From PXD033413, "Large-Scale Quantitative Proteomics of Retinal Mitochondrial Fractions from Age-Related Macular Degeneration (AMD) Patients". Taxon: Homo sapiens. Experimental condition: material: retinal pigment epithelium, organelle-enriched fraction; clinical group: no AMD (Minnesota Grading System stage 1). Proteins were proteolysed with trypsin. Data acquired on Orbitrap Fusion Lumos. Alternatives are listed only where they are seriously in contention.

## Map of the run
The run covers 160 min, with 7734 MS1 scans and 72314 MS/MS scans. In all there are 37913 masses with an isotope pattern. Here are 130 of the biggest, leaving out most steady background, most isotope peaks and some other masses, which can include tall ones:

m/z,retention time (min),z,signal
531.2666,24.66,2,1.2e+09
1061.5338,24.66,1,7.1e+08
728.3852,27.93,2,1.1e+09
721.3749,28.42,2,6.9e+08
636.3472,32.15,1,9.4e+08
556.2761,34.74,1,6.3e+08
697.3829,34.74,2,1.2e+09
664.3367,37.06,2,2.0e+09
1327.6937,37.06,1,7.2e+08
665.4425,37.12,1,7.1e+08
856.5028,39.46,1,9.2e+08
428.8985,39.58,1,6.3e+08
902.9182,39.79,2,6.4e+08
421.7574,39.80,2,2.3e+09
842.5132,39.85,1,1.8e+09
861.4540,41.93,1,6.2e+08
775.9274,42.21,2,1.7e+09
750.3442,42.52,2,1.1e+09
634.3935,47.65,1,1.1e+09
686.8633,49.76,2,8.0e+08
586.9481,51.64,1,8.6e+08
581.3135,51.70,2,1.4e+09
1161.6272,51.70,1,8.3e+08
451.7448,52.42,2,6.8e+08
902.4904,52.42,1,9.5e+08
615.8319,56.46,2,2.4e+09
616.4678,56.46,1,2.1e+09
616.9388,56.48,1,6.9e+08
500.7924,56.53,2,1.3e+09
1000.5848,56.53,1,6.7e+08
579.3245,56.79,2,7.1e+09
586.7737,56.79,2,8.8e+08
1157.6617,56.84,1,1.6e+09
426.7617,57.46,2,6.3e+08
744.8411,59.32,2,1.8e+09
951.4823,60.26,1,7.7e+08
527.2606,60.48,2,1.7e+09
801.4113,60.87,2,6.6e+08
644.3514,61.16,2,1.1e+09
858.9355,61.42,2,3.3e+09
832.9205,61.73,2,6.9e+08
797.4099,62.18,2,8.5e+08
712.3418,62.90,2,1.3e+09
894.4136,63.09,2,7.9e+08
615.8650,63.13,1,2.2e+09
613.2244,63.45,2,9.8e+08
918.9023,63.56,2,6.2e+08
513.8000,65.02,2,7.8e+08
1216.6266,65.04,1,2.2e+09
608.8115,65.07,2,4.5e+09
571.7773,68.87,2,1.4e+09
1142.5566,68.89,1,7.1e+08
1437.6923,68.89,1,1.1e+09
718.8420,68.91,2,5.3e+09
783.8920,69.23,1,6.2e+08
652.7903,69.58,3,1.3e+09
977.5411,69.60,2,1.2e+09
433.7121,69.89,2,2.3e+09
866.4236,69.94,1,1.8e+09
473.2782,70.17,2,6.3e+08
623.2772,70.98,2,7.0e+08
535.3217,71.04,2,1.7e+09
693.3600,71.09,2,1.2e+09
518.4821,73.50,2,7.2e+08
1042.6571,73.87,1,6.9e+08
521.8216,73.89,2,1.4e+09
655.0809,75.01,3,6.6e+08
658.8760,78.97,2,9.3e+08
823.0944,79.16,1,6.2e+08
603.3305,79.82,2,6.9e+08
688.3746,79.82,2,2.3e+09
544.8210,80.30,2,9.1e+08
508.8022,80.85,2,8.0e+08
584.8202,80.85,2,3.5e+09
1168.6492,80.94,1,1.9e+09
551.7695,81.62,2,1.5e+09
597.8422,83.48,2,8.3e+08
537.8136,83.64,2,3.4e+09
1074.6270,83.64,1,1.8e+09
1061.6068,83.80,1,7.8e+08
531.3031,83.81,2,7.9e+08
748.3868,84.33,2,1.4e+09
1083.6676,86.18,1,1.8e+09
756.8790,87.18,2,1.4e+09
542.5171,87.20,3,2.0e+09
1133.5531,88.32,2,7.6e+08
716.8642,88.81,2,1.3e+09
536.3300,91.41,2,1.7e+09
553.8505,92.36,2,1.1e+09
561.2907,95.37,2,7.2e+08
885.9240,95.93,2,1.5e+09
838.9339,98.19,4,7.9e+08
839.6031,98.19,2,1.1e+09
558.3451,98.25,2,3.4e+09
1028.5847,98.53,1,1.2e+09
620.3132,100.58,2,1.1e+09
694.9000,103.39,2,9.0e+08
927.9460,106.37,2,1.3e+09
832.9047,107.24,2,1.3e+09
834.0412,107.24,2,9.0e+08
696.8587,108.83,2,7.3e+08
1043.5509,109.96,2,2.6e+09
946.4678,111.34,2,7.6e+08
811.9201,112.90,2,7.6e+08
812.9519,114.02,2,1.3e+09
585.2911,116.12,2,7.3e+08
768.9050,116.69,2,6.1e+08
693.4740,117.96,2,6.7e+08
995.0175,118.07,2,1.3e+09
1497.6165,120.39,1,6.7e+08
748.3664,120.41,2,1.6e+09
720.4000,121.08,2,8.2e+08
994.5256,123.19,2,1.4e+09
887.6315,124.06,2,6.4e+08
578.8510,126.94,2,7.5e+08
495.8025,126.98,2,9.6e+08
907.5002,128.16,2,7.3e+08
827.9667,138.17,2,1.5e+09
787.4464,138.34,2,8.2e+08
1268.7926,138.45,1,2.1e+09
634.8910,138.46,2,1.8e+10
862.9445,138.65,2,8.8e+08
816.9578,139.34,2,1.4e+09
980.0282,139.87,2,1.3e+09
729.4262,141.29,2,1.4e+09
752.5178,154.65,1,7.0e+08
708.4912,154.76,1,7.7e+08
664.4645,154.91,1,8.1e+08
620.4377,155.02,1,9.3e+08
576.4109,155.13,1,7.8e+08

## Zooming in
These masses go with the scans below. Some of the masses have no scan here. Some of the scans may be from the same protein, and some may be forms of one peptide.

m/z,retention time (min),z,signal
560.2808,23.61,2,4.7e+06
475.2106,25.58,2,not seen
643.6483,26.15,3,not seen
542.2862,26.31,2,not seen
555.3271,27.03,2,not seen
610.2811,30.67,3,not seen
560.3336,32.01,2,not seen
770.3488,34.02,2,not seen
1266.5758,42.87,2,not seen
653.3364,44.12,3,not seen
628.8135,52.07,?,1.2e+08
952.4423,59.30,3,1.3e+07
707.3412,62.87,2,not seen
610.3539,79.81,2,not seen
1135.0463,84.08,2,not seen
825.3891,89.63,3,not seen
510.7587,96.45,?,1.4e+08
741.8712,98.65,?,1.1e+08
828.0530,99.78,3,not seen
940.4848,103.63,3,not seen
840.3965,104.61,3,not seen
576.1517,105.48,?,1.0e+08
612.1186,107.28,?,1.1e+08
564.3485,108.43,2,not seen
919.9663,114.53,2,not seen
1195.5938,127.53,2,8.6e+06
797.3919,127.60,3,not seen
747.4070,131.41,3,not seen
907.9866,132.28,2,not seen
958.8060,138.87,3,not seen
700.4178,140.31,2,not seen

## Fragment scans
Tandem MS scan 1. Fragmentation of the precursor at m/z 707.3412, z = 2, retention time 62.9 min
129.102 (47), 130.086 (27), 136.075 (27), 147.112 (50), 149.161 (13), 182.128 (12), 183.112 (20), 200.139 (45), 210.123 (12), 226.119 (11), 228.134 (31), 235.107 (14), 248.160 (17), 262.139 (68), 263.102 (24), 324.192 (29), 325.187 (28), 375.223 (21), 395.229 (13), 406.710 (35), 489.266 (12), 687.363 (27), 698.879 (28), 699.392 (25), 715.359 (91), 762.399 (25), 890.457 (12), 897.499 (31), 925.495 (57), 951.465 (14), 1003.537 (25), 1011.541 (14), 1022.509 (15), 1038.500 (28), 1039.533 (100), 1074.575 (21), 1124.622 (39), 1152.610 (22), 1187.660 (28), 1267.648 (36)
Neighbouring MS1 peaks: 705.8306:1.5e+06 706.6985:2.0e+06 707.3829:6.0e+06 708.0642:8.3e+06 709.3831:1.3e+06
Ranked matches: {"FDLSYNLNYHK": "high"}
Explained peaks: [(129.102, "y1-H2O+"), (130.086, "y1-NH3+"), (136.075, "imm(Y)"), (147.112, "y1+"), (235.107, "a2+"), (263.102, "b2+"), (951.465, "y7+"), (1038.500, "y8+")]
Probable co-eluting peptide: QVLALQSQLADTK (2+), giving b2+ 228.134, y2+ 248.160, y7+ 762.399, y8+ 890.457, y9+ 1003.537, y10+ 1074.575, y11+ 1187.660

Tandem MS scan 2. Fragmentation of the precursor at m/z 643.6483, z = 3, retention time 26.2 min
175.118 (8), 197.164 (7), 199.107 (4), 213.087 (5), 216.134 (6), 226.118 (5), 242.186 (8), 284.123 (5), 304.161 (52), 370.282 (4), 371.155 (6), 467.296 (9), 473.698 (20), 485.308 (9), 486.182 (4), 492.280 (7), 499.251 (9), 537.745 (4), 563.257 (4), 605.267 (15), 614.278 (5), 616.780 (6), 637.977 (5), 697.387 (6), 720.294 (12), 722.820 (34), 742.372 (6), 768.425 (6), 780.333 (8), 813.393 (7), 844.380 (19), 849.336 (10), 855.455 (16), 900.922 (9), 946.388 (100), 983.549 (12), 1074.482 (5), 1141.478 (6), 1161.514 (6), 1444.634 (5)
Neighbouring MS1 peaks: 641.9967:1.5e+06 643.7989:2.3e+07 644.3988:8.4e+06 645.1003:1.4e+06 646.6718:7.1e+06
Ranked matches: {"KIKDPDASKPEDWDER": "very high"}
Explained peaks: [(175.118, "y1+"), (213.087, "int DP"), (216.134, "int SK"), (242.186, "b2+"), (284.123, "int PDA"), (304.161, "y2+"), (370.282, "b3+"), (371.155, "int PDAS"), (467.296, "b4-H2O+"), (473.698, "y7++"), (485.308, "b4+"), (492.280, "b9++"), (499.251, "int PDASK"), (537.745, "y8++"), (563.257, "y14+++"), (605.267, "y4+"), (616.780, "y10++"), (637.977, "p-NH3+++"), (697.387, "b6+"), (720.294, "y5+"), (722.820, "y12++"), (768.425, "b7+"), (780.333, "y13++"), (813.393, "b14++"), (844.380, "y14++"), (849.336, "y6+"), (855.455, "b8+"), (900.922, "y15++"), (946.388, "y7+"), (983.549, "b9+"), (1074.482, "y8+"), (1161.514, "y9+"), (1444.634, "y12+")]

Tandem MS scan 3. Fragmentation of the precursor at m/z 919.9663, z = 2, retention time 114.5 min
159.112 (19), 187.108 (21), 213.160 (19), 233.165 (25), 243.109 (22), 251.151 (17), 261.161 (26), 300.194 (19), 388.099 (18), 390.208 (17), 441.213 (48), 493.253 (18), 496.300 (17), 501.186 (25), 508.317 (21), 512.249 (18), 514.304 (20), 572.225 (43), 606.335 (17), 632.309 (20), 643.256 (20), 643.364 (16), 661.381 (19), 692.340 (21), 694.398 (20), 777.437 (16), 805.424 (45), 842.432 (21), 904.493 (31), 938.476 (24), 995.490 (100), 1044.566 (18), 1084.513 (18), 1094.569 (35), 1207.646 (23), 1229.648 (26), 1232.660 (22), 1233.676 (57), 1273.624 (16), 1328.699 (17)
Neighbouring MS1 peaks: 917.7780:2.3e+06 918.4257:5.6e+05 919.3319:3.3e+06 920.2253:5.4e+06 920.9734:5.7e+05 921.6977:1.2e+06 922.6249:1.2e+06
Ranked matches: {"LFENQLVGPESIAHIGD": "very high"}
Explained peaks: [(233.165, "a2+"), (261.161, "b2+"), (390.208, "b3+"), (441.213, "y4+"), (512.249, "y5+"), (632.309, "b5+"), (938.476, "y9+"), (995.490, "y10+"), (1094.569, "y11+"), (1207.646, "y12+")]

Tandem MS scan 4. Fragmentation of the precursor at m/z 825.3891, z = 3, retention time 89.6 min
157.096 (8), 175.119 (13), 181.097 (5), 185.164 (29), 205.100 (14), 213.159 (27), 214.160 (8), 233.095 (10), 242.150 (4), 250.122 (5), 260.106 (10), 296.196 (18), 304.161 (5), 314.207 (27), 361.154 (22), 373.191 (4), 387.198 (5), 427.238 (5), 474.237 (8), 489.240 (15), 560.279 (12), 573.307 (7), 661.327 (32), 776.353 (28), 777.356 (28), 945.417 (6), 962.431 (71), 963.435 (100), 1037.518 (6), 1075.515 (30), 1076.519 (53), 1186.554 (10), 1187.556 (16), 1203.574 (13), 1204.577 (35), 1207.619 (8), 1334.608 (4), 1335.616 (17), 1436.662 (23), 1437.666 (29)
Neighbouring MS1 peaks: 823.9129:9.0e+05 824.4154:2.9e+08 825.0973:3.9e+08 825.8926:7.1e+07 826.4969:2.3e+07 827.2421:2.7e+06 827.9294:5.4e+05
Ranked matches: {"YC(cam)GKPYTYAYGLGLN(-nh3)HFVPDR": "very low"}
Explained peaks: [(175.119, "y1+"), (387.198, "y3+"), (1037.518, "y9+"), (1207.619, "y11+")]

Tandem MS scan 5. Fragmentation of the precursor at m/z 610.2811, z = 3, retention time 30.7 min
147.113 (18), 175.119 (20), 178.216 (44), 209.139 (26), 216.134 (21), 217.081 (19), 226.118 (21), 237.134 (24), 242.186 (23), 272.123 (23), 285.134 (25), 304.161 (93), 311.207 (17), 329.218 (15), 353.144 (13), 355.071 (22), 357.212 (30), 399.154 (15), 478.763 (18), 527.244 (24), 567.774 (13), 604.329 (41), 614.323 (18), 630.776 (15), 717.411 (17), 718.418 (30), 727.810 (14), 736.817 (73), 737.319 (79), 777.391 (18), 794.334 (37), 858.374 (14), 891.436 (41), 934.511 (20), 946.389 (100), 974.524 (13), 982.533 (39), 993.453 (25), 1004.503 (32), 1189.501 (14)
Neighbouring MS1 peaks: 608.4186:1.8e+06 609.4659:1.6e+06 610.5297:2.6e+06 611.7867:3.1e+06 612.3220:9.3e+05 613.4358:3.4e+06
Against scan 2, this peptide measures about 100.10 Da lighter. The peaks in common include scan 2's y1+, y2+ and y7+. Moved by the same mass, divided by the ion's charge: that scan's y14++ to 794.334 (y13++ here).
Ranked matches: {"IKDPDAS(fo)KPEDWDER": "high"}
Explained peaks: [(175.119, "y1+"), (242.186, "b2+"), (304.161, "y2+"), (329.218, "a3+"), (357.212, "b3+"), (527.244, "int PDAS(fo)K"), (630.776, "y10++"), (727.810, "y12-H2O++"), (736.817, "y12++"), (737.319, "y12++ isotope"), (794.334, "y13++"), (858.374, "y14++"), (946.389, "y7+"), (1189.501, "y9+")]

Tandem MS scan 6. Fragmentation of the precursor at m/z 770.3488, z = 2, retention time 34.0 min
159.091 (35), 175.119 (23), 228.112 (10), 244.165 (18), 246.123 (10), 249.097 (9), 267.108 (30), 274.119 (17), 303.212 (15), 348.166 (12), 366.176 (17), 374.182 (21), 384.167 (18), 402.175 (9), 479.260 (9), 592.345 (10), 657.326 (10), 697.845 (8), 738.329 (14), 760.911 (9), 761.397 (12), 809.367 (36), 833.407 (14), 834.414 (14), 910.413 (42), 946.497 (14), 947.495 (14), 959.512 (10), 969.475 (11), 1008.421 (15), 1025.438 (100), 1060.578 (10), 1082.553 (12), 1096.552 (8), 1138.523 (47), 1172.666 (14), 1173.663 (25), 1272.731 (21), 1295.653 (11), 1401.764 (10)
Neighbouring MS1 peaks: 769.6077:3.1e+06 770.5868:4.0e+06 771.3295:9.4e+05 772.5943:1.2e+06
Ranked matches: {"GASWIDTAD(-h2o)GSANHR": "very low", "GASWIDTADGS(-h2o)ANHR": "very low"}
The site of the modification is ambiguous.
Explained peaks (best match): [(159.091, "imm(W)"), (175.119, "y1+"), (246.123, "int SW-CO"), (274.119, "int SW"), (374.182, "a4+"), (384.167, "b4-H2O+"), (402.175, "b4+"), (738.329, "y7+"), (809.367, "y8+"), (910.413, "y9+"), (1008.421, "y10-NH3+"), (1025.438, "y10+"), (1138.523, "y11+")]

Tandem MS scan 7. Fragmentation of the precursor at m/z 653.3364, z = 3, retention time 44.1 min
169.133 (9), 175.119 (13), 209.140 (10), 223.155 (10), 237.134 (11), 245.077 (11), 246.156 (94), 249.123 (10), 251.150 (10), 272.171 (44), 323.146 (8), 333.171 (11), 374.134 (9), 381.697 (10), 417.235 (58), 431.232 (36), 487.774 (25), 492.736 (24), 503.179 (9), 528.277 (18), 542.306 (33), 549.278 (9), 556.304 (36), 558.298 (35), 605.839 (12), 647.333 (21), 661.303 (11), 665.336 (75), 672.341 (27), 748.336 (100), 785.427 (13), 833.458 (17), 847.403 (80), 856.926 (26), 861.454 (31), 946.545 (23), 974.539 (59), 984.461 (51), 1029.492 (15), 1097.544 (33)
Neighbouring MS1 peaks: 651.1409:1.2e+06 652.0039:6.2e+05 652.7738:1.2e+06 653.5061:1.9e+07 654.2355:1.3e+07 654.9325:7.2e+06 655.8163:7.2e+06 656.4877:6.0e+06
Ranked matches: {"ERLEHPVLHVSWNDAR": "very high"}
Explained peaks: [(175.119, "y1+"), (209.140, "int HV-CO"), (223.155, "int LH-CO"), (237.134, "int HV"), (246.156, "y2+"), (251.150, "int LH"), (333.171, "b5++"), (381.697, "b6++"), (431.232, "b7++"), (487.774, "b8++"), (492.736, "y8++"), (528.277, "b4+"), (549.278, "y9++"), (556.304, "b9++"), (605.839, "b10++"), (647.333, "y11++"), (661.303, "y5+"), (665.336, "b5+"), (748.336, "y6+"), (833.458, "a7+"), (847.403, "y7+"), (856.926, "b14++"), (861.454, "b7+"), (946.545, "a8+"), (974.539, "b8+"), (984.461, "y8+"), (1097.544, "y9+")]

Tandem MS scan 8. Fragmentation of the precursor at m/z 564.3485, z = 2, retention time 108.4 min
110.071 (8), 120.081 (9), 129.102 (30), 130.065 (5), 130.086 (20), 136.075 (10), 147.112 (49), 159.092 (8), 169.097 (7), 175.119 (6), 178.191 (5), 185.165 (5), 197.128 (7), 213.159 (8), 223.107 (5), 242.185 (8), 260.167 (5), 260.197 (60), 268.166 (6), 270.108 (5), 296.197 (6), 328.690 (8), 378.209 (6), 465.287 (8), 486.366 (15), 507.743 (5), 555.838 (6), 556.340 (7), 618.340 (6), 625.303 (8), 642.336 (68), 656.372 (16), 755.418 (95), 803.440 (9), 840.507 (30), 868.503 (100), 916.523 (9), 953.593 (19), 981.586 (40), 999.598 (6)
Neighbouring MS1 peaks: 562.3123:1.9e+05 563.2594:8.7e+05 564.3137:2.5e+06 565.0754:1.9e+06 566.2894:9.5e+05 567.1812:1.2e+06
Ranked matches: {"RAIWDLILK": "low", "RGIWELLLK": "low"}
Different peptides fit this precursor.
Explained peaks (best match): [(129.102, "y1-H2O+"), (130.086, "y1-NH3+"), (147.112, "y1+"), (159.092, "imm(W)"), (242.185, "y2-H2O+"), (260.197, "y2+"), (378.209, "b6++"), (486.366, "y4+"), (555.838, "p-NH3++"), (556.340, "p-NH3++ isotope"), (625.303, "b5-NH3+"), (642.336, "b5+"), (755.418, "b6+"), (840.507, "a7+"), (868.503, "b7+"), (953.593, "a8+"), (981.586, "b8+")]

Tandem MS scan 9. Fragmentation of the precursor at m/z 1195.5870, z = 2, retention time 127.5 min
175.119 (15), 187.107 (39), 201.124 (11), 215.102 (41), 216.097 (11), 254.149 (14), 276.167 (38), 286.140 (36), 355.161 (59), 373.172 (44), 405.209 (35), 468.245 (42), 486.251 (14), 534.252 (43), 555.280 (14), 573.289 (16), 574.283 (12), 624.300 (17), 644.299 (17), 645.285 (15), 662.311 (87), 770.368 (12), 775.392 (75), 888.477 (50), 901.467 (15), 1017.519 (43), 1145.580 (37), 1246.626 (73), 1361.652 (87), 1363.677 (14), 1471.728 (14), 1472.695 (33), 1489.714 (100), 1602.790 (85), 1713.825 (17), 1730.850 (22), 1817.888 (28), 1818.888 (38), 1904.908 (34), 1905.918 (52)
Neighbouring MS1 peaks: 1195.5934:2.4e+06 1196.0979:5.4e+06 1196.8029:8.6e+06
Ranked matches: {"DVASLSSQLQDTQELLQEETR": "very high"}
Explained peaks: [(175.119, "y1+"), (187.107, "a2+"), (201.124, "int SL"), (215.102, "b2+"), (216.097, "int SQ"), (276.167, "y2+"), (286.140, "b3+"), (355.161, "b4-H2O+"), (373.172, "b4+"), (405.209, "y3+"), (468.245, "b5-H2O+"), (486.251, "b5+"), (534.252, "y4+"), (555.280, "b6-H2O+"), (573.289, "b6+"), (644.299, "y5-H2O+"), (645.285, "y5-NH3+"), (662.311, "y5+"), (770.368, "b8-H2O+"), (775.392, "y6+"), (888.477, "y7+"), (901.467, "b9+"), (1017.519, "y8+"), (1145.580, "y9+"), (1246.626, "y10+"), (1361.652, "y11+"), (1472.695, "y12-NH3+"), (1489.714, "y12+"), (1602.790, "y13+"), (1713.825, "y14-NH3+"), (1730.850, "y14+"), (1817.888, "y15+"), (1818.888, "y15+ isotope"), (1904.908, "y16+"), (1905.918, "y16+ isotope")]

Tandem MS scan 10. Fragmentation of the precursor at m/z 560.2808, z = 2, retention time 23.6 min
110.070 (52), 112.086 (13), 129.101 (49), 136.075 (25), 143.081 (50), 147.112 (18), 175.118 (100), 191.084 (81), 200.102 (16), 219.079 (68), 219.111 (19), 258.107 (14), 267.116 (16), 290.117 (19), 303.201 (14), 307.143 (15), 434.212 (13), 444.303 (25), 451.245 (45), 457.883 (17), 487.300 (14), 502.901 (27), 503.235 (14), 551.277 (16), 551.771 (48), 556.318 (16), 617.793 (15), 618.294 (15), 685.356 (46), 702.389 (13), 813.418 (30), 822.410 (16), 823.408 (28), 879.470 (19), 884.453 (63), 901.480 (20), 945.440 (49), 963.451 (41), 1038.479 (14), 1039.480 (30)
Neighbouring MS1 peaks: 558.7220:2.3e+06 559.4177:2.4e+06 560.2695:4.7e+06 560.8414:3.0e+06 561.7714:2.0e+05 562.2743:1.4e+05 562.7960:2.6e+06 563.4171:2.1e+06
Ranked matches: {"SMAQEEIRR": "very high"}
Explained peaks: [(112.086, "imm(R-NH3)"), (175.118, "y1+"), (191.084, "a2+"), (200.102, "int AQ"), (219.079, "b2+"), (258.107, "int QE"), (290.117, "b3+"), (444.303, "y3+"), (451.245, "y7++"), (551.277, "p-H2O++"), (551.771, "p-NH3++"), (556.318, "y4-NH3+"), (685.356, "y5-NH3+"), (702.389, "y5+"), (813.418, "y6-NH3+"), (884.453, "y7-NH3+"), (901.480, "y7+"), (945.440, "b8+")]

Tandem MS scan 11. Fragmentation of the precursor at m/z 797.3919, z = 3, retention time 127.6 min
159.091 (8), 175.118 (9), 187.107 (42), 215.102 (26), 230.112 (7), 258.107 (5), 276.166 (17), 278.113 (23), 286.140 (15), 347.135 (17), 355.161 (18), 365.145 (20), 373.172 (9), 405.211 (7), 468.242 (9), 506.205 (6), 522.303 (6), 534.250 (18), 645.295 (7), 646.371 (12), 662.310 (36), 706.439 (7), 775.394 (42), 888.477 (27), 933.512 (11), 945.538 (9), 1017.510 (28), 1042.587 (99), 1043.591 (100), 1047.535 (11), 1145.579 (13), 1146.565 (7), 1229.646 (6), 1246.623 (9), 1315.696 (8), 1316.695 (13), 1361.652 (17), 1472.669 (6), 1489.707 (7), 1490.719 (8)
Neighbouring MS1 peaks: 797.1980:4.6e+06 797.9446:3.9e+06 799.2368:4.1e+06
The same neutral mass as scan 9, in a different charge state and at about the same time. Recurring here: scan 9's y5+, y6+, y7+, y8+, y9+, y10+, y11+ and y12+.
Ranked matches: {"DVASLSSQLQDTQELLQEETR": "very high"}
Explained peaks: [(175.118, "y1+"), (187.107, "a2+"), (215.102, "b2+"), (230.112, "int TQ"), (258.107, "int QE"), (276.166, "y2+"), (286.140, "b3+"), (355.161, "b4-H2O+"), (373.172, "b4+"), (405.211, "y3+"), (468.242, "b5-H2O+"), (534.250, "y4+"), (662.310, "y5+"), (775.394, "y6+"), (888.477, "y7+"), (1017.510, "y8+"), (1145.579, "y9+"), (1246.623, "y10+"), (1361.652, "y11+"), (1489.707, "y12+"), (1490.719, "y12+ isotope")]

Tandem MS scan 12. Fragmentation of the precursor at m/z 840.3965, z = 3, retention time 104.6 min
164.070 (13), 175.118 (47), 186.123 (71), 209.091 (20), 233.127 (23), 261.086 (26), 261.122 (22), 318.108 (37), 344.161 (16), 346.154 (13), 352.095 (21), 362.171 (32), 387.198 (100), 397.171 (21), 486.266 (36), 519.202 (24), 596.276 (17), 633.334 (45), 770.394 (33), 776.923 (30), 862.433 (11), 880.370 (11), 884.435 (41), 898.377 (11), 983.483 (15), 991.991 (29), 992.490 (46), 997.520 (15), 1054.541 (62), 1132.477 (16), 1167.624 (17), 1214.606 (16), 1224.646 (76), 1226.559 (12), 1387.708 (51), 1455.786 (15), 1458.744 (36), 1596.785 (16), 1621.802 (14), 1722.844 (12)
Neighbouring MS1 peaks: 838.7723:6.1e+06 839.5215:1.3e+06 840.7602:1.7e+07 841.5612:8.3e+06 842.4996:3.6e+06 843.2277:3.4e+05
Ranked matches: {"(fo)-YC(cam)GKPYTYAYGLGLNHFVPDR": "high"}
Explained peaks: [(164.070, "a1+"), (175.118, "y1+"), (186.123, "int GK"), (233.127, "int PY-CO"), (261.122, "int PY"), (344.161, "int PYT-H2O"), (346.154, "int C(cam)GK"), (352.095, "b2+"), (362.171, "int PYT"), (387.198, "y3+"), (486.266, "y4+"), (519.202, "b4-H2O+"), (633.334, "y5+"), (770.394, "y6+"), (880.370, "b7-H2O+"), (884.435, "y7+"), (898.377, "b7+"), (983.483, "y17-NH3++"), (991.991, "y17++"), (992.490, "y17++ isotope"), (997.520, "y8+"), (1054.541, "y9+"), (1132.477, "b9+"), (1167.624, "y10+"), (1224.646, "y11+"), (1387.708, "y12+"), (1458.744, "y13+"), (1621.802, "y14+"), (1722.844, "y15+")]

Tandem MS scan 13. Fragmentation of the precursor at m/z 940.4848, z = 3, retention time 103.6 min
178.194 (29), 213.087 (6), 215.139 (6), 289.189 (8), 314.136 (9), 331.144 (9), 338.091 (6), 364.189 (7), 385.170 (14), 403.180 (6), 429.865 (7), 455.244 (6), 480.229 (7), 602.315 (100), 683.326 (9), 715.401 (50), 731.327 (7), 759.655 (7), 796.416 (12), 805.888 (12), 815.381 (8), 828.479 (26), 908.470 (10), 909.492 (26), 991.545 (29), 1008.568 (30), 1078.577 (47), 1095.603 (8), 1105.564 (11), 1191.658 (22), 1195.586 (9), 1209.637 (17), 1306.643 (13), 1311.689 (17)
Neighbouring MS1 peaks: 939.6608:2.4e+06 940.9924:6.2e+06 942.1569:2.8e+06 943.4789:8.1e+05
Ranked matches: {"KHVASC(cam)LLVSDTSTELSYILPSEAAK": "very high"}
Explained peaks: [(289.189, "y3+"), (314.136, "int PSE"), (364.189, "int LSY"), (385.170, "int PSEA"), (403.180, "int VSDT"), (455.244, "b8++"), (602.315, "y6+"), (683.326, "b6+"), (715.401, "y7+"), (796.416, "b7+"), (805.888, "b15-H2O++"), (828.479, "y8+"), (909.492, "b8+"), (991.545, "y9+"), (1008.568, "b9+"), (1078.577, "y10+"), (1095.603, "b10+"), (1191.658, "y11+"), (1311.689, "b12+")]

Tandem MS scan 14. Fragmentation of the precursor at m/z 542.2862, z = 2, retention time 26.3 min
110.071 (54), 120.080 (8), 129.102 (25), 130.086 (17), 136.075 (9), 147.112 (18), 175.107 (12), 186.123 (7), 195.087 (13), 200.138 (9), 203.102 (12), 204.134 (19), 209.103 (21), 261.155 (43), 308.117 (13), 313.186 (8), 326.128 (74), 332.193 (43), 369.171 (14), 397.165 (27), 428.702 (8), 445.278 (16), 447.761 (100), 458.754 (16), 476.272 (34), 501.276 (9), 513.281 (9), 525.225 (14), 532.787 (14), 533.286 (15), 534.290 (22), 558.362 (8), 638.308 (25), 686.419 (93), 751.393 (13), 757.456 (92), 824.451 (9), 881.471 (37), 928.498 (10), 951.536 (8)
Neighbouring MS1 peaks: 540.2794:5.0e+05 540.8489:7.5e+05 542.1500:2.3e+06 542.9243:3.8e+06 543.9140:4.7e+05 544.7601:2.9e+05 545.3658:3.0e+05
Ranked matches: {"TTGSDFSLKK": "high"}
Explained peaks: [(120.080, "imm(F)"), (129.102, "y1-H2O+"), (130.086, "y1-NH3+"), (147.112, "y1+"), (175.107, "a2+"), (203.102, "b2+"), (533.286, "p-H2O++"), (824.451, "y7+"), (881.471, "y8+")]
Probable co-eluting peptide: MGHAGAIIAGGK (2+), giving y2+ 204.134, y3+ 261.155, b3+ 326.128, y4+ 332.193, b4+ 397.165, y5+ 445.278, b6+ 525.225, y6+ 558.362, b7+ 638.308, y8+ 686.419, b8+ 751.393, y9+ 757.456, y11+ 951.536

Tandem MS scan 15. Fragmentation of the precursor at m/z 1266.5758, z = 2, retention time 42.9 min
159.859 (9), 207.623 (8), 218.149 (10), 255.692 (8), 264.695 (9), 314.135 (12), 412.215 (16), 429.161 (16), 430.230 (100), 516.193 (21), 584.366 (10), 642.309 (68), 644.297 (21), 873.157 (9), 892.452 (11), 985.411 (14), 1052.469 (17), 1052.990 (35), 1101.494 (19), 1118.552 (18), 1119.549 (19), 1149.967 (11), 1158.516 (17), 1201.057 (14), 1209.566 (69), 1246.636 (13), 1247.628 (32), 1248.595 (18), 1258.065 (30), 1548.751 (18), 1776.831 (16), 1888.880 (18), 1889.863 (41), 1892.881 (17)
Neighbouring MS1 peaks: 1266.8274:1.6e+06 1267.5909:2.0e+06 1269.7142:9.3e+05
Ranked matches: {"DPTDSKPEDWDKPEHIPDPDAK": "very high"}
Explained peaks: [(218.149, "y2+"), (314.135, "b3+"), (412.215, "y4-H2O+"), (429.161, "b4+"), (430.230, "y4+"), (516.193, "b5+"), (642.309, "y6+"), (892.452, "y8+"), (985.411, "b9+"), (1101.494, "y19-NH3++"), (1118.552, "y10+"), (1119.549, "y10+ isotope"), (1246.636, "y11+"), (1258.065, "p-NH3++"), (1888.880, "y16+")]

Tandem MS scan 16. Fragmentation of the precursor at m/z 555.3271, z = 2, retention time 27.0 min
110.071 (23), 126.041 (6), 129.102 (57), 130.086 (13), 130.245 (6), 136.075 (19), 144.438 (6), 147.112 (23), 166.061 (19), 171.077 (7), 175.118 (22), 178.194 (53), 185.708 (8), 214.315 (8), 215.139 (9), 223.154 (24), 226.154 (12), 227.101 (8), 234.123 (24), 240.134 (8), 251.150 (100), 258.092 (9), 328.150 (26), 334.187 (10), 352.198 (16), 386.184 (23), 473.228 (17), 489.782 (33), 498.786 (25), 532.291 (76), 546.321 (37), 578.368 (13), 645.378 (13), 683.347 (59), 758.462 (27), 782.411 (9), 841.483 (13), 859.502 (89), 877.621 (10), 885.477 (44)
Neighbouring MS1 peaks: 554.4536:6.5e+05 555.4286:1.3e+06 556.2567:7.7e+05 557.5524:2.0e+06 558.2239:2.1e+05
Ranked matches: {"LHTLIPC(cam)KK": "very high"}
Explained peaks: [(110.071, "imm(H)"), (129.102, "y1-H2O+"), (130.086, "y1-NH3+"), (147.112, "y1+"), (215.139, "int TL"), (223.154, "a2+"), (251.150, "b2+"), (258.092, "int PC(cam)"), (334.187, "b3-H2O+"), (352.198, "b3+"), (386.184, "int PC(cam)K"), (489.782, "y8-H2O++"), (498.786, "y8++"), (532.291, "y4+"), (546.321, "p-H2O++"), (578.368, "b5+"), (645.378, "y5+"), (758.462, "y6+"), (841.483, "y7-H2O+"), (859.502, "y7+")]

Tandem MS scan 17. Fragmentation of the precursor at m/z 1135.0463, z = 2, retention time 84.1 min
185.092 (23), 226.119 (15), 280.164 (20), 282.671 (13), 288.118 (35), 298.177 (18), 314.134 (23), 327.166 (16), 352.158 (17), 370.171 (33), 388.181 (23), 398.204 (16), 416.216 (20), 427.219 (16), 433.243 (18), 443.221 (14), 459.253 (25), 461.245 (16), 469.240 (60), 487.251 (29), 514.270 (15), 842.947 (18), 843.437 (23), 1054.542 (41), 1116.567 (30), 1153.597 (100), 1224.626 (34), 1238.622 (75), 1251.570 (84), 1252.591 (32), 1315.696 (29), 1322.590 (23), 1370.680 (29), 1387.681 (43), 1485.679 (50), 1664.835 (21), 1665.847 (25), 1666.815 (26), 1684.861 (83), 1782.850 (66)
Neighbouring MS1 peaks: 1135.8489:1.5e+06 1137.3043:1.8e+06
Ranked matches: {"AATSGVPSIYAPSTYAHLS(ph)PAK": "low"}
Explained peaks: [(185.092, "int PS"), (226.119, "b3-H2O+"), (298.177, "y3-NH3+"), (370.171, "b5-H2O+"), (388.181, "b5+"), (459.253, "a6+"), (469.240, "b6-H2O+"), (487.251, "b6+"), (842.947, "y16-H3PO4++"), (1153.597, "y11-H3PO4+"), (1224.626, "y12-H3PO4+"), (1251.570, "y11+"), (1322.590, "y12+"), (1387.681, "y13-H3PO4+"), (1485.679, "y13+"), (1684.861, "y16-H3PO4+"), (1782.850, "y16+")]

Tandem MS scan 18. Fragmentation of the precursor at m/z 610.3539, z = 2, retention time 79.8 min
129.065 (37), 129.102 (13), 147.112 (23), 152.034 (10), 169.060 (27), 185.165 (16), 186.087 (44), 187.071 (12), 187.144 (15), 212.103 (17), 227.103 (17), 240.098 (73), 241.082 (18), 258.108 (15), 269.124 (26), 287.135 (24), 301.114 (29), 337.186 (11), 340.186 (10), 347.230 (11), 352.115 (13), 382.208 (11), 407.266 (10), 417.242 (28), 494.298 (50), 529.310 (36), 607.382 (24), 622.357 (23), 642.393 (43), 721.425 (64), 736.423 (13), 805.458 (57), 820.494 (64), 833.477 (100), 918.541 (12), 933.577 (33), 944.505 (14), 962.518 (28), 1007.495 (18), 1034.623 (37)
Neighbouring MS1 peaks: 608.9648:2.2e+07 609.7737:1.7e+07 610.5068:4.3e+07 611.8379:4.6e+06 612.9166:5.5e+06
Ranked matches: {"GQTLVVQFTVK": "very high"}
Explained peaks: [(129.102, "y1-H2O+"), (147.112, "y1+"), (169.060, "b2-NH3+"), (186.087, "b2+"), (269.124, "b3-H2O+"), (287.135, "b3+"), (347.230, "y3+"), (382.208, "b4-H2O+"), (494.298, "y4+"), (622.357, "y5+"), (721.425, "y6+"), (820.494, "y7+"), (933.577, "y8+"), (1034.623, "y9+")]

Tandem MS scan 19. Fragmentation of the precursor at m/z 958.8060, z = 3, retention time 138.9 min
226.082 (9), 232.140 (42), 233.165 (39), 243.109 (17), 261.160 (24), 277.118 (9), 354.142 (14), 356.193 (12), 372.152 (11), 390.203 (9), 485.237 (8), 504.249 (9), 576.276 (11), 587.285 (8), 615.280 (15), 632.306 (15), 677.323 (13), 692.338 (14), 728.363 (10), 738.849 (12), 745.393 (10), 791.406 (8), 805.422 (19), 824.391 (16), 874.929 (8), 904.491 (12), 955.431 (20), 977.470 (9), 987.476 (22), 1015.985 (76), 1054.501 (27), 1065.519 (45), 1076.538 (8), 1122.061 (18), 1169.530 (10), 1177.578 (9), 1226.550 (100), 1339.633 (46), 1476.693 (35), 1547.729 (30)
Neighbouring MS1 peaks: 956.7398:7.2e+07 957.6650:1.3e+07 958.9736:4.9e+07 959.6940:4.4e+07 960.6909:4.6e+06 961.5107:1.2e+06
Compared with scan 3, this peptide measures about 1035.48 Da heavier. The peaks in common include that scan's b2+, b3+ and b5+. Shifted by that mass: scan 3's y4+ to 1476.693 (y14+ here), y5+ to 1547.729 (y15+ here).
Ranked matches: {"LFENQLVGPESIAHIGDVMFTGTADGR": "very high"}
Explained peaks: [(232.140, "y2+"), (233.165, "a2+"), (243.109, "int NQ"), (261.160, "b2+"), (277.118, "int FE"), (354.142, "int ENQ-H2O"), (356.193, "int NQL"), (372.152, "int ENQ"), (390.203, "b3+"), (485.237, "int ENQL"), (504.249, "b4+"), (576.276, "y6+"), (615.280, "b5-NH3+"), (632.306, "b5+"), (677.323, "y7+"), (728.363, "b6-NH3+"), (738.849, "y14++"), (745.393, "b6+"), (824.391, "y8+"), (955.431, "y9+"), (987.476, "y19++"), (1015.985, "y20++"), (1054.501, "y10+"), (1065.519, "y21++"), (1122.061, "y22++"), (1169.530, "y11+"), (1177.578, "y23-NH3++"), (1226.550, "y12+"), (1339.633, "y13+"), (1476.693, "y14+"), (1547.729, "y15+")]

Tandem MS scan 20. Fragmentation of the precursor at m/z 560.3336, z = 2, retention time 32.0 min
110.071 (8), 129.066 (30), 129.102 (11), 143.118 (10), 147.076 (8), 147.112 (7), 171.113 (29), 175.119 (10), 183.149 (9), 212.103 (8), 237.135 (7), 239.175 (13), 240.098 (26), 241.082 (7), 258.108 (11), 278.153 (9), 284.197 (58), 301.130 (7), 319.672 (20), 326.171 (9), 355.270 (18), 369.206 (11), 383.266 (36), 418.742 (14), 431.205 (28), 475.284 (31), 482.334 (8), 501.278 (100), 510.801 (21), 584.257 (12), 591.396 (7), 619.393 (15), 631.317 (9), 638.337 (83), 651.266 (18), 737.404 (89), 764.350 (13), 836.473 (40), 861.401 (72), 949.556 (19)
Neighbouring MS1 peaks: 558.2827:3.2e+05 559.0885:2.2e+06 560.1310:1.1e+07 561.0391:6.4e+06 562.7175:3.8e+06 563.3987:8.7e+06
Ranked matches: {"VALVVHPGTAR": "very high"}
Explained peaks: [(110.071, "imm(H)"), (143.118, "a2+"), (171.113, "b2+"), (175.119, "y1+"), (237.135, "int VH"), (284.197, "b3+"), (319.672, "y6++"), (355.270, "a4+"), (369.206, "y7++"), (383.266, "b4+"), (418.742, "y8++"), (475.284, "y9++"), (482.334, "b5+"), (501.278, "y5+"), (510.801, "y10++"), (591.396, "a6+"), (619.393, "b6+"), (638.337, "y6+"), (737.404, "y7+"), (836.473, "y8+"), (949.556, "y9+")]

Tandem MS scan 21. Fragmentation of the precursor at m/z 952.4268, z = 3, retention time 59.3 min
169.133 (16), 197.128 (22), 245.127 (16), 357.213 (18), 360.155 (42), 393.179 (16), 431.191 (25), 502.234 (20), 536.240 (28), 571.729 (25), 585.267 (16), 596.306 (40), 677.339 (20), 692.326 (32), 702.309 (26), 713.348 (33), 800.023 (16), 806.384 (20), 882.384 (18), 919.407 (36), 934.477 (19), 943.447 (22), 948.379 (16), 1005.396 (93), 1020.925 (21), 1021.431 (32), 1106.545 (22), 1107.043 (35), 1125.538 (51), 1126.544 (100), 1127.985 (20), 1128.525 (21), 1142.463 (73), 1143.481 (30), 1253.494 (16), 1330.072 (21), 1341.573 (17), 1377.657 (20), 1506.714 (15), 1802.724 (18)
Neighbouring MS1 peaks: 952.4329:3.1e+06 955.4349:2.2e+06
Ranked matches: {"VPFDAATLHTSTAMAAQHGMDD(-h2o)DGTGQK": "very low", "VPFDAATLHTSTAMAAQHGMDDD(-h2o)GTGQK": "very low", "VPFDAATLHTSTAMAAQHGMDDDGT(-h2o)GQK": "very low"}
The site of the modification is ambiguous.
Explained peaks (best match): [(169.133, "a2+"), (197.128, "b2+"), (357.213, "int AATL"), (360.155, "int PFD"), (431.191, "int PFDA"), (571.729, "y11++"), (702.309, "y7+"), (713.348, "b14-H2O++"), (919.407, "y27+++"), (934.477, "b9-H2O+"), (948.379, "y9+"), (1005.396, "y10+"), (1020.925, "y20++"), (1021.431, "y20++ isotope"), (1127.985, "y22++"), (1142.463, "y11+"), (1253.494, "y12-NH3+"), (1330.072, "y26++"), (1341.573, "y13+"), (1802.724, "y18+")]

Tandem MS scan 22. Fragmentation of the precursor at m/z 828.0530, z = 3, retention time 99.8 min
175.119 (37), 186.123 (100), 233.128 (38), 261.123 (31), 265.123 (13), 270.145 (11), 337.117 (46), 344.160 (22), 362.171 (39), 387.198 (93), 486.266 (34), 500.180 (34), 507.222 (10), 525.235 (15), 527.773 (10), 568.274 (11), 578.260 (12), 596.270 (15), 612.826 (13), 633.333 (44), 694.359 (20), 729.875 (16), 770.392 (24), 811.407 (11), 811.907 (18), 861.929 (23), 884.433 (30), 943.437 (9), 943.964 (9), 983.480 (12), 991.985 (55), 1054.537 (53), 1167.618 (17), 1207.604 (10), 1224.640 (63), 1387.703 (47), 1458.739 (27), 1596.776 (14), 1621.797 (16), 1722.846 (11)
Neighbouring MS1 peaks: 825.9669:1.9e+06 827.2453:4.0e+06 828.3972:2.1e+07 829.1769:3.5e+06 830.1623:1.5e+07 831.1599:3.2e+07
Ranked matches: {"YC(triox)GKPYTYAYGLGLNHFVPDR": "very low"}
Explained peaks: [(175.119, "y1+"), (186.123, "int GK"), (233.128, "int PY-CO"), (261.123, "int PY"), (337.117, "int C(triox)GK"), (344.160, "int PYT-H2O"), (362.171, "int PYT"), (387.198, "y3+"), (486.266, "y4+"), (500.180, "b4+"), (525.235, "int PYTY"), (527.773, "y9++"), (596.270, "int PYTYA"), (612.826, "y11++"), (633.333, "y5+"), (694.359, "y12++"), (729.875, "y13++"), (770.392, "y6+"), (811.407, "y14++"), (811.907, "y14++ isotope"), (861.929, "y15++"), (884.433, "y7+"), (983.480, "y17-NH3++"), (991.985, "y17++"), (1054.537, "y9+"), (1167.618, "y10+"), (1207.604, "y11-NH3+"), (1224.640, "y11+"), (1387.703, "y12+"), (1458.739, "y13+"), (1621.797, "y14+"), (1722.846, "y15+")]

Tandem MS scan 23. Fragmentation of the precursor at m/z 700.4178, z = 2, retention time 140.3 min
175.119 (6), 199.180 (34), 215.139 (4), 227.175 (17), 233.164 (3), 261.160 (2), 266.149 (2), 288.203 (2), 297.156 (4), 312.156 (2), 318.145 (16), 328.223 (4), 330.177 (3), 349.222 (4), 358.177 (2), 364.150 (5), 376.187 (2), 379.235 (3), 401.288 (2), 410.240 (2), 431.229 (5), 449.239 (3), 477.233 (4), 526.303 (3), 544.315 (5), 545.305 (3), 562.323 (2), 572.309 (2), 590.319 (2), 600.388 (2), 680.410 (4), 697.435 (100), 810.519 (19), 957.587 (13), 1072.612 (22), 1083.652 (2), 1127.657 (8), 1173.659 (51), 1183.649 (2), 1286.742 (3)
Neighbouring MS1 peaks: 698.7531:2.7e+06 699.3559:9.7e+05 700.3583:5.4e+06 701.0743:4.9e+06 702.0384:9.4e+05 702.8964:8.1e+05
Ranked matches: {"LLTS(fo)FLPAQLLR": "high"}
Explained peaks: [(175.119, "y1+"), (199.180, "a2+"), (215.139, "int LT"), (227.175, "b2+"), (233.164, "int FL-CO"), (261.160, "int FL"), (288.203, "y2+"), (297.156, "int PAQ"), (328.223, "b3+"), (349.222, "y6++"), (358.177, "int S(fo)FL-H2O"), (364.150, "int TS(fo)F"), (376.187, "int S(fo)FL"), (401.288, "y3+"), (410.240, "int LPAQ"), (477.233, "int LTS(fo)F"), (562.323, "a5+"), (572.309, "b5-H2O+"), (590.319, "b5+"), (600.388, "y5+"), (680.410, "y6-NH3+"), (697.435, "y6+"), (810.519, "y7+"), (957.587, "y8+"), (1072.612, "y9+"), (1173.659, "y10+"), (1286.742, "y11+")]

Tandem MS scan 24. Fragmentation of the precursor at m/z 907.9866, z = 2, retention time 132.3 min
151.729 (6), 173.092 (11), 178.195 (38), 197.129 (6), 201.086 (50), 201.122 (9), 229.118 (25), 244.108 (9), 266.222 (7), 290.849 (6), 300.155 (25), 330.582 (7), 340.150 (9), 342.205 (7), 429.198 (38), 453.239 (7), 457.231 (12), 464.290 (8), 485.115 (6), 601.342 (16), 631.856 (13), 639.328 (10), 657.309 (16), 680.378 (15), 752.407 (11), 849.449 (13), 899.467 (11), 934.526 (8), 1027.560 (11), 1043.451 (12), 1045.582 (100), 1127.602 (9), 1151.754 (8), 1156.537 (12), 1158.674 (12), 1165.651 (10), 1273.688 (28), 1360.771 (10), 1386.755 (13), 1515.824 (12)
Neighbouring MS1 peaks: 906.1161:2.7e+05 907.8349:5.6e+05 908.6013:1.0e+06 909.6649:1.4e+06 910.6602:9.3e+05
Ranked matches: {"AEVEIN(deam)IPVTFHGLFK": "very high"}
Explained peaks: [(173.092, "a2+"), (197.129, "int PV"), (201.086, "b2+"), (201.122, "int VT"), (229.118, "int EV"), (300.155, "b3+"), (429.198, "b4+"), (457.231, "int VEIN(deam)"), (464.290, "y4+"), (601.342, "y5+"), (639.328, "int PVTFHG"), (657.309, "b6+"), (752.407, "b14-H2O++"), (849.449, "y7+"), (899.467, "p-NH3++"), (1027.560, "y9-H2O+"), (1045.582, "y9+"), (1158.674, "y10+"), (1273.688, "y11+"), (1386.755, "y12+"), (1515.824, "y13+")]

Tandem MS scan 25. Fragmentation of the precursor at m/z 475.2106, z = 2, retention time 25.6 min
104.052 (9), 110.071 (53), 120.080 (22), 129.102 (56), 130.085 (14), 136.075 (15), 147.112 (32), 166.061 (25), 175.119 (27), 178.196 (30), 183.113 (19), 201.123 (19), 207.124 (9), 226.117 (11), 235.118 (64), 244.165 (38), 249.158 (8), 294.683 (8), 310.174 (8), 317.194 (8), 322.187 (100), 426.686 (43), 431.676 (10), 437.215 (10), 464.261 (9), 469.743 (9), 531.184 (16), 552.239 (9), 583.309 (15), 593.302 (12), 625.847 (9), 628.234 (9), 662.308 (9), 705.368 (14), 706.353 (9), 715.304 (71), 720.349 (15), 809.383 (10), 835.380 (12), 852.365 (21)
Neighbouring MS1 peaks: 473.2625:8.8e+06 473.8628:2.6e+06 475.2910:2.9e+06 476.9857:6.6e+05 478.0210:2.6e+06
Ranked matches: {"PHYDDFR": "very high"}
Explained peaks: [(110.071, "imm(H)"), (120.080, "imm(F)"), (136.075, "imm(Y)"), (175.119, "y1+"), (207.124, "a2+"), (235.118, "b2+"), (322.187, "y2+"), (426.686, "y6++"), (437.215, "y3+"), (531.184, "int HYDD"), (552.239, "y4+"), (628.234, "b5+"), (715.304, "y5+"), (852.365, "y6+")]

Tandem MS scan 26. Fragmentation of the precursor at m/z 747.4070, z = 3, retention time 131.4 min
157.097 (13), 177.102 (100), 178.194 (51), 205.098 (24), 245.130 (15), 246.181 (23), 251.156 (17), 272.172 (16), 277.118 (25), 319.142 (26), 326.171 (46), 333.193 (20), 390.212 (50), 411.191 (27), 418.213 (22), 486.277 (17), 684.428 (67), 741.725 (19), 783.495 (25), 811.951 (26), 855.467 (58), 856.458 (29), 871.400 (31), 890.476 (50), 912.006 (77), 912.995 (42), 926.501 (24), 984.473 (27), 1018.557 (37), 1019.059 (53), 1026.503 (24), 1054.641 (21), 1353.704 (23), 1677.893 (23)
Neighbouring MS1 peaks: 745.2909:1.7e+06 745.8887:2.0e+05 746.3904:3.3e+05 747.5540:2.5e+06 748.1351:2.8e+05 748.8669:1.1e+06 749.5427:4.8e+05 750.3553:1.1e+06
Ranked matches: no confident match

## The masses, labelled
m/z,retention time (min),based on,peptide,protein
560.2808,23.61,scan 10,SMAQEEIRR,ABCA2
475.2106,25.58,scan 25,PHYDDFR,LSR
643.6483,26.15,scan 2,KIKDPDASKPEDWDER,CALR
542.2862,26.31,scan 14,TTGSDFSLKK,C3orf33
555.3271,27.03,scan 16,LHTLIPC(cam)KK,MFN1
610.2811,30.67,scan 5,IKDPDAS(fo)KPEDWDER,CALR
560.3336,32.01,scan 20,VALVVHPGTAR,STX4
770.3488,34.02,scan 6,GASWIDTAD(-h2o)GSANHR (only a guess),"SUMF2, if the peptide is right"
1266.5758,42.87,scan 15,DPTDSKPEDWDKPEHIPDPDAK,CALR
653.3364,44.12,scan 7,ERLEHPVLHVSWNDAR,SUMF2
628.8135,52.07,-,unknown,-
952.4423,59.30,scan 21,VPFDAATLHTSTAMAAQHGMDD(-h2o)DGTGQK (only a guess),"GSN, if the peptide is right"
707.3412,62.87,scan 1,FDLSYNLNYHK,MFN1
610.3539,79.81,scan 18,GQTLVVQFTVK,CALR
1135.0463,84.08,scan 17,AATSGVPSIYAPSTYAHLS(ph)PAK (uncertain),"LSR, if the peptide is right"
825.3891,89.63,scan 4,YC(cam)GKPYTYAYGLGLN(-nh3)HFVPDR (only a guess),"RPE65, if the peptide is right"
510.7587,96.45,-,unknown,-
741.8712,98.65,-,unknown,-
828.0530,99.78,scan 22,YC(triox)GKPYTYAYGLGLNHFVPDR (only a guess),"RPE65, if the peptide is right"
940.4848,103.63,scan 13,KHVASC(cam)LLVSDTSTELSYILPSEAAK,ABCA2
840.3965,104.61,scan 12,(fo)-YC(cam)GKPYTYAYGLGLNHFVPDR,RPE65
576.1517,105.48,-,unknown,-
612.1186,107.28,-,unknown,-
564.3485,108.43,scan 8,RAIWDLILK (uncertain),"ABCA2, if the peptide is right"
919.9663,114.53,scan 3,LFENQLVGPESIAHIGD,APMAP
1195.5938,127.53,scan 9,DVASLSSQLQDTQELLQEETR,MYH11
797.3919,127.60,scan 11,DVASLSSQLQDTQELLQEETR,MYH11
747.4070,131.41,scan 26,unknown,-
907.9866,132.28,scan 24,AEVEIN(deam)IPVTFHGLFK,RPE65
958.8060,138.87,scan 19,LFENQLVGPESIAHIGDVMFTGTADGR,APMAP
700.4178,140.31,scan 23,LLTS(fo)FLPAQLLR,SLC3A2

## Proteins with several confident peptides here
- Scans 1 and 16: 2 peptides of Mitofusin-1 (MFN1, Q8IWA4). These scans cover residues 492-511 of its 741 residues.
- Scans 2, 5, 15 and 18: 4 peptides of Calreticulin (CALR, P27797). These scans cover residues 88-98, 207-222 and 227-248 of its 417 residues.
- Scans 3 and 19: 2 peptides of Adipocyte plasma membrane-associated protein (APMAP, Q9HDC9). These scans cover residues 94-120 of its 416 residues.
- Scans 10 and 13: 2 peptides of ATP-binding cassette sub-family A member 2 (ABCA2, Q9BZC7). These scans cover residues 1093-1101 and 1259-1284 of its 2435 residues. Scan 8 may belong here too.
- Scans 12 and 24: 2 peptides of Retinoid isomerohydrolase (RPE65, Q16518). These scans cover residues 426-446 and 516-531 of its 533 residues. Scans 4 and 22 may belong here too.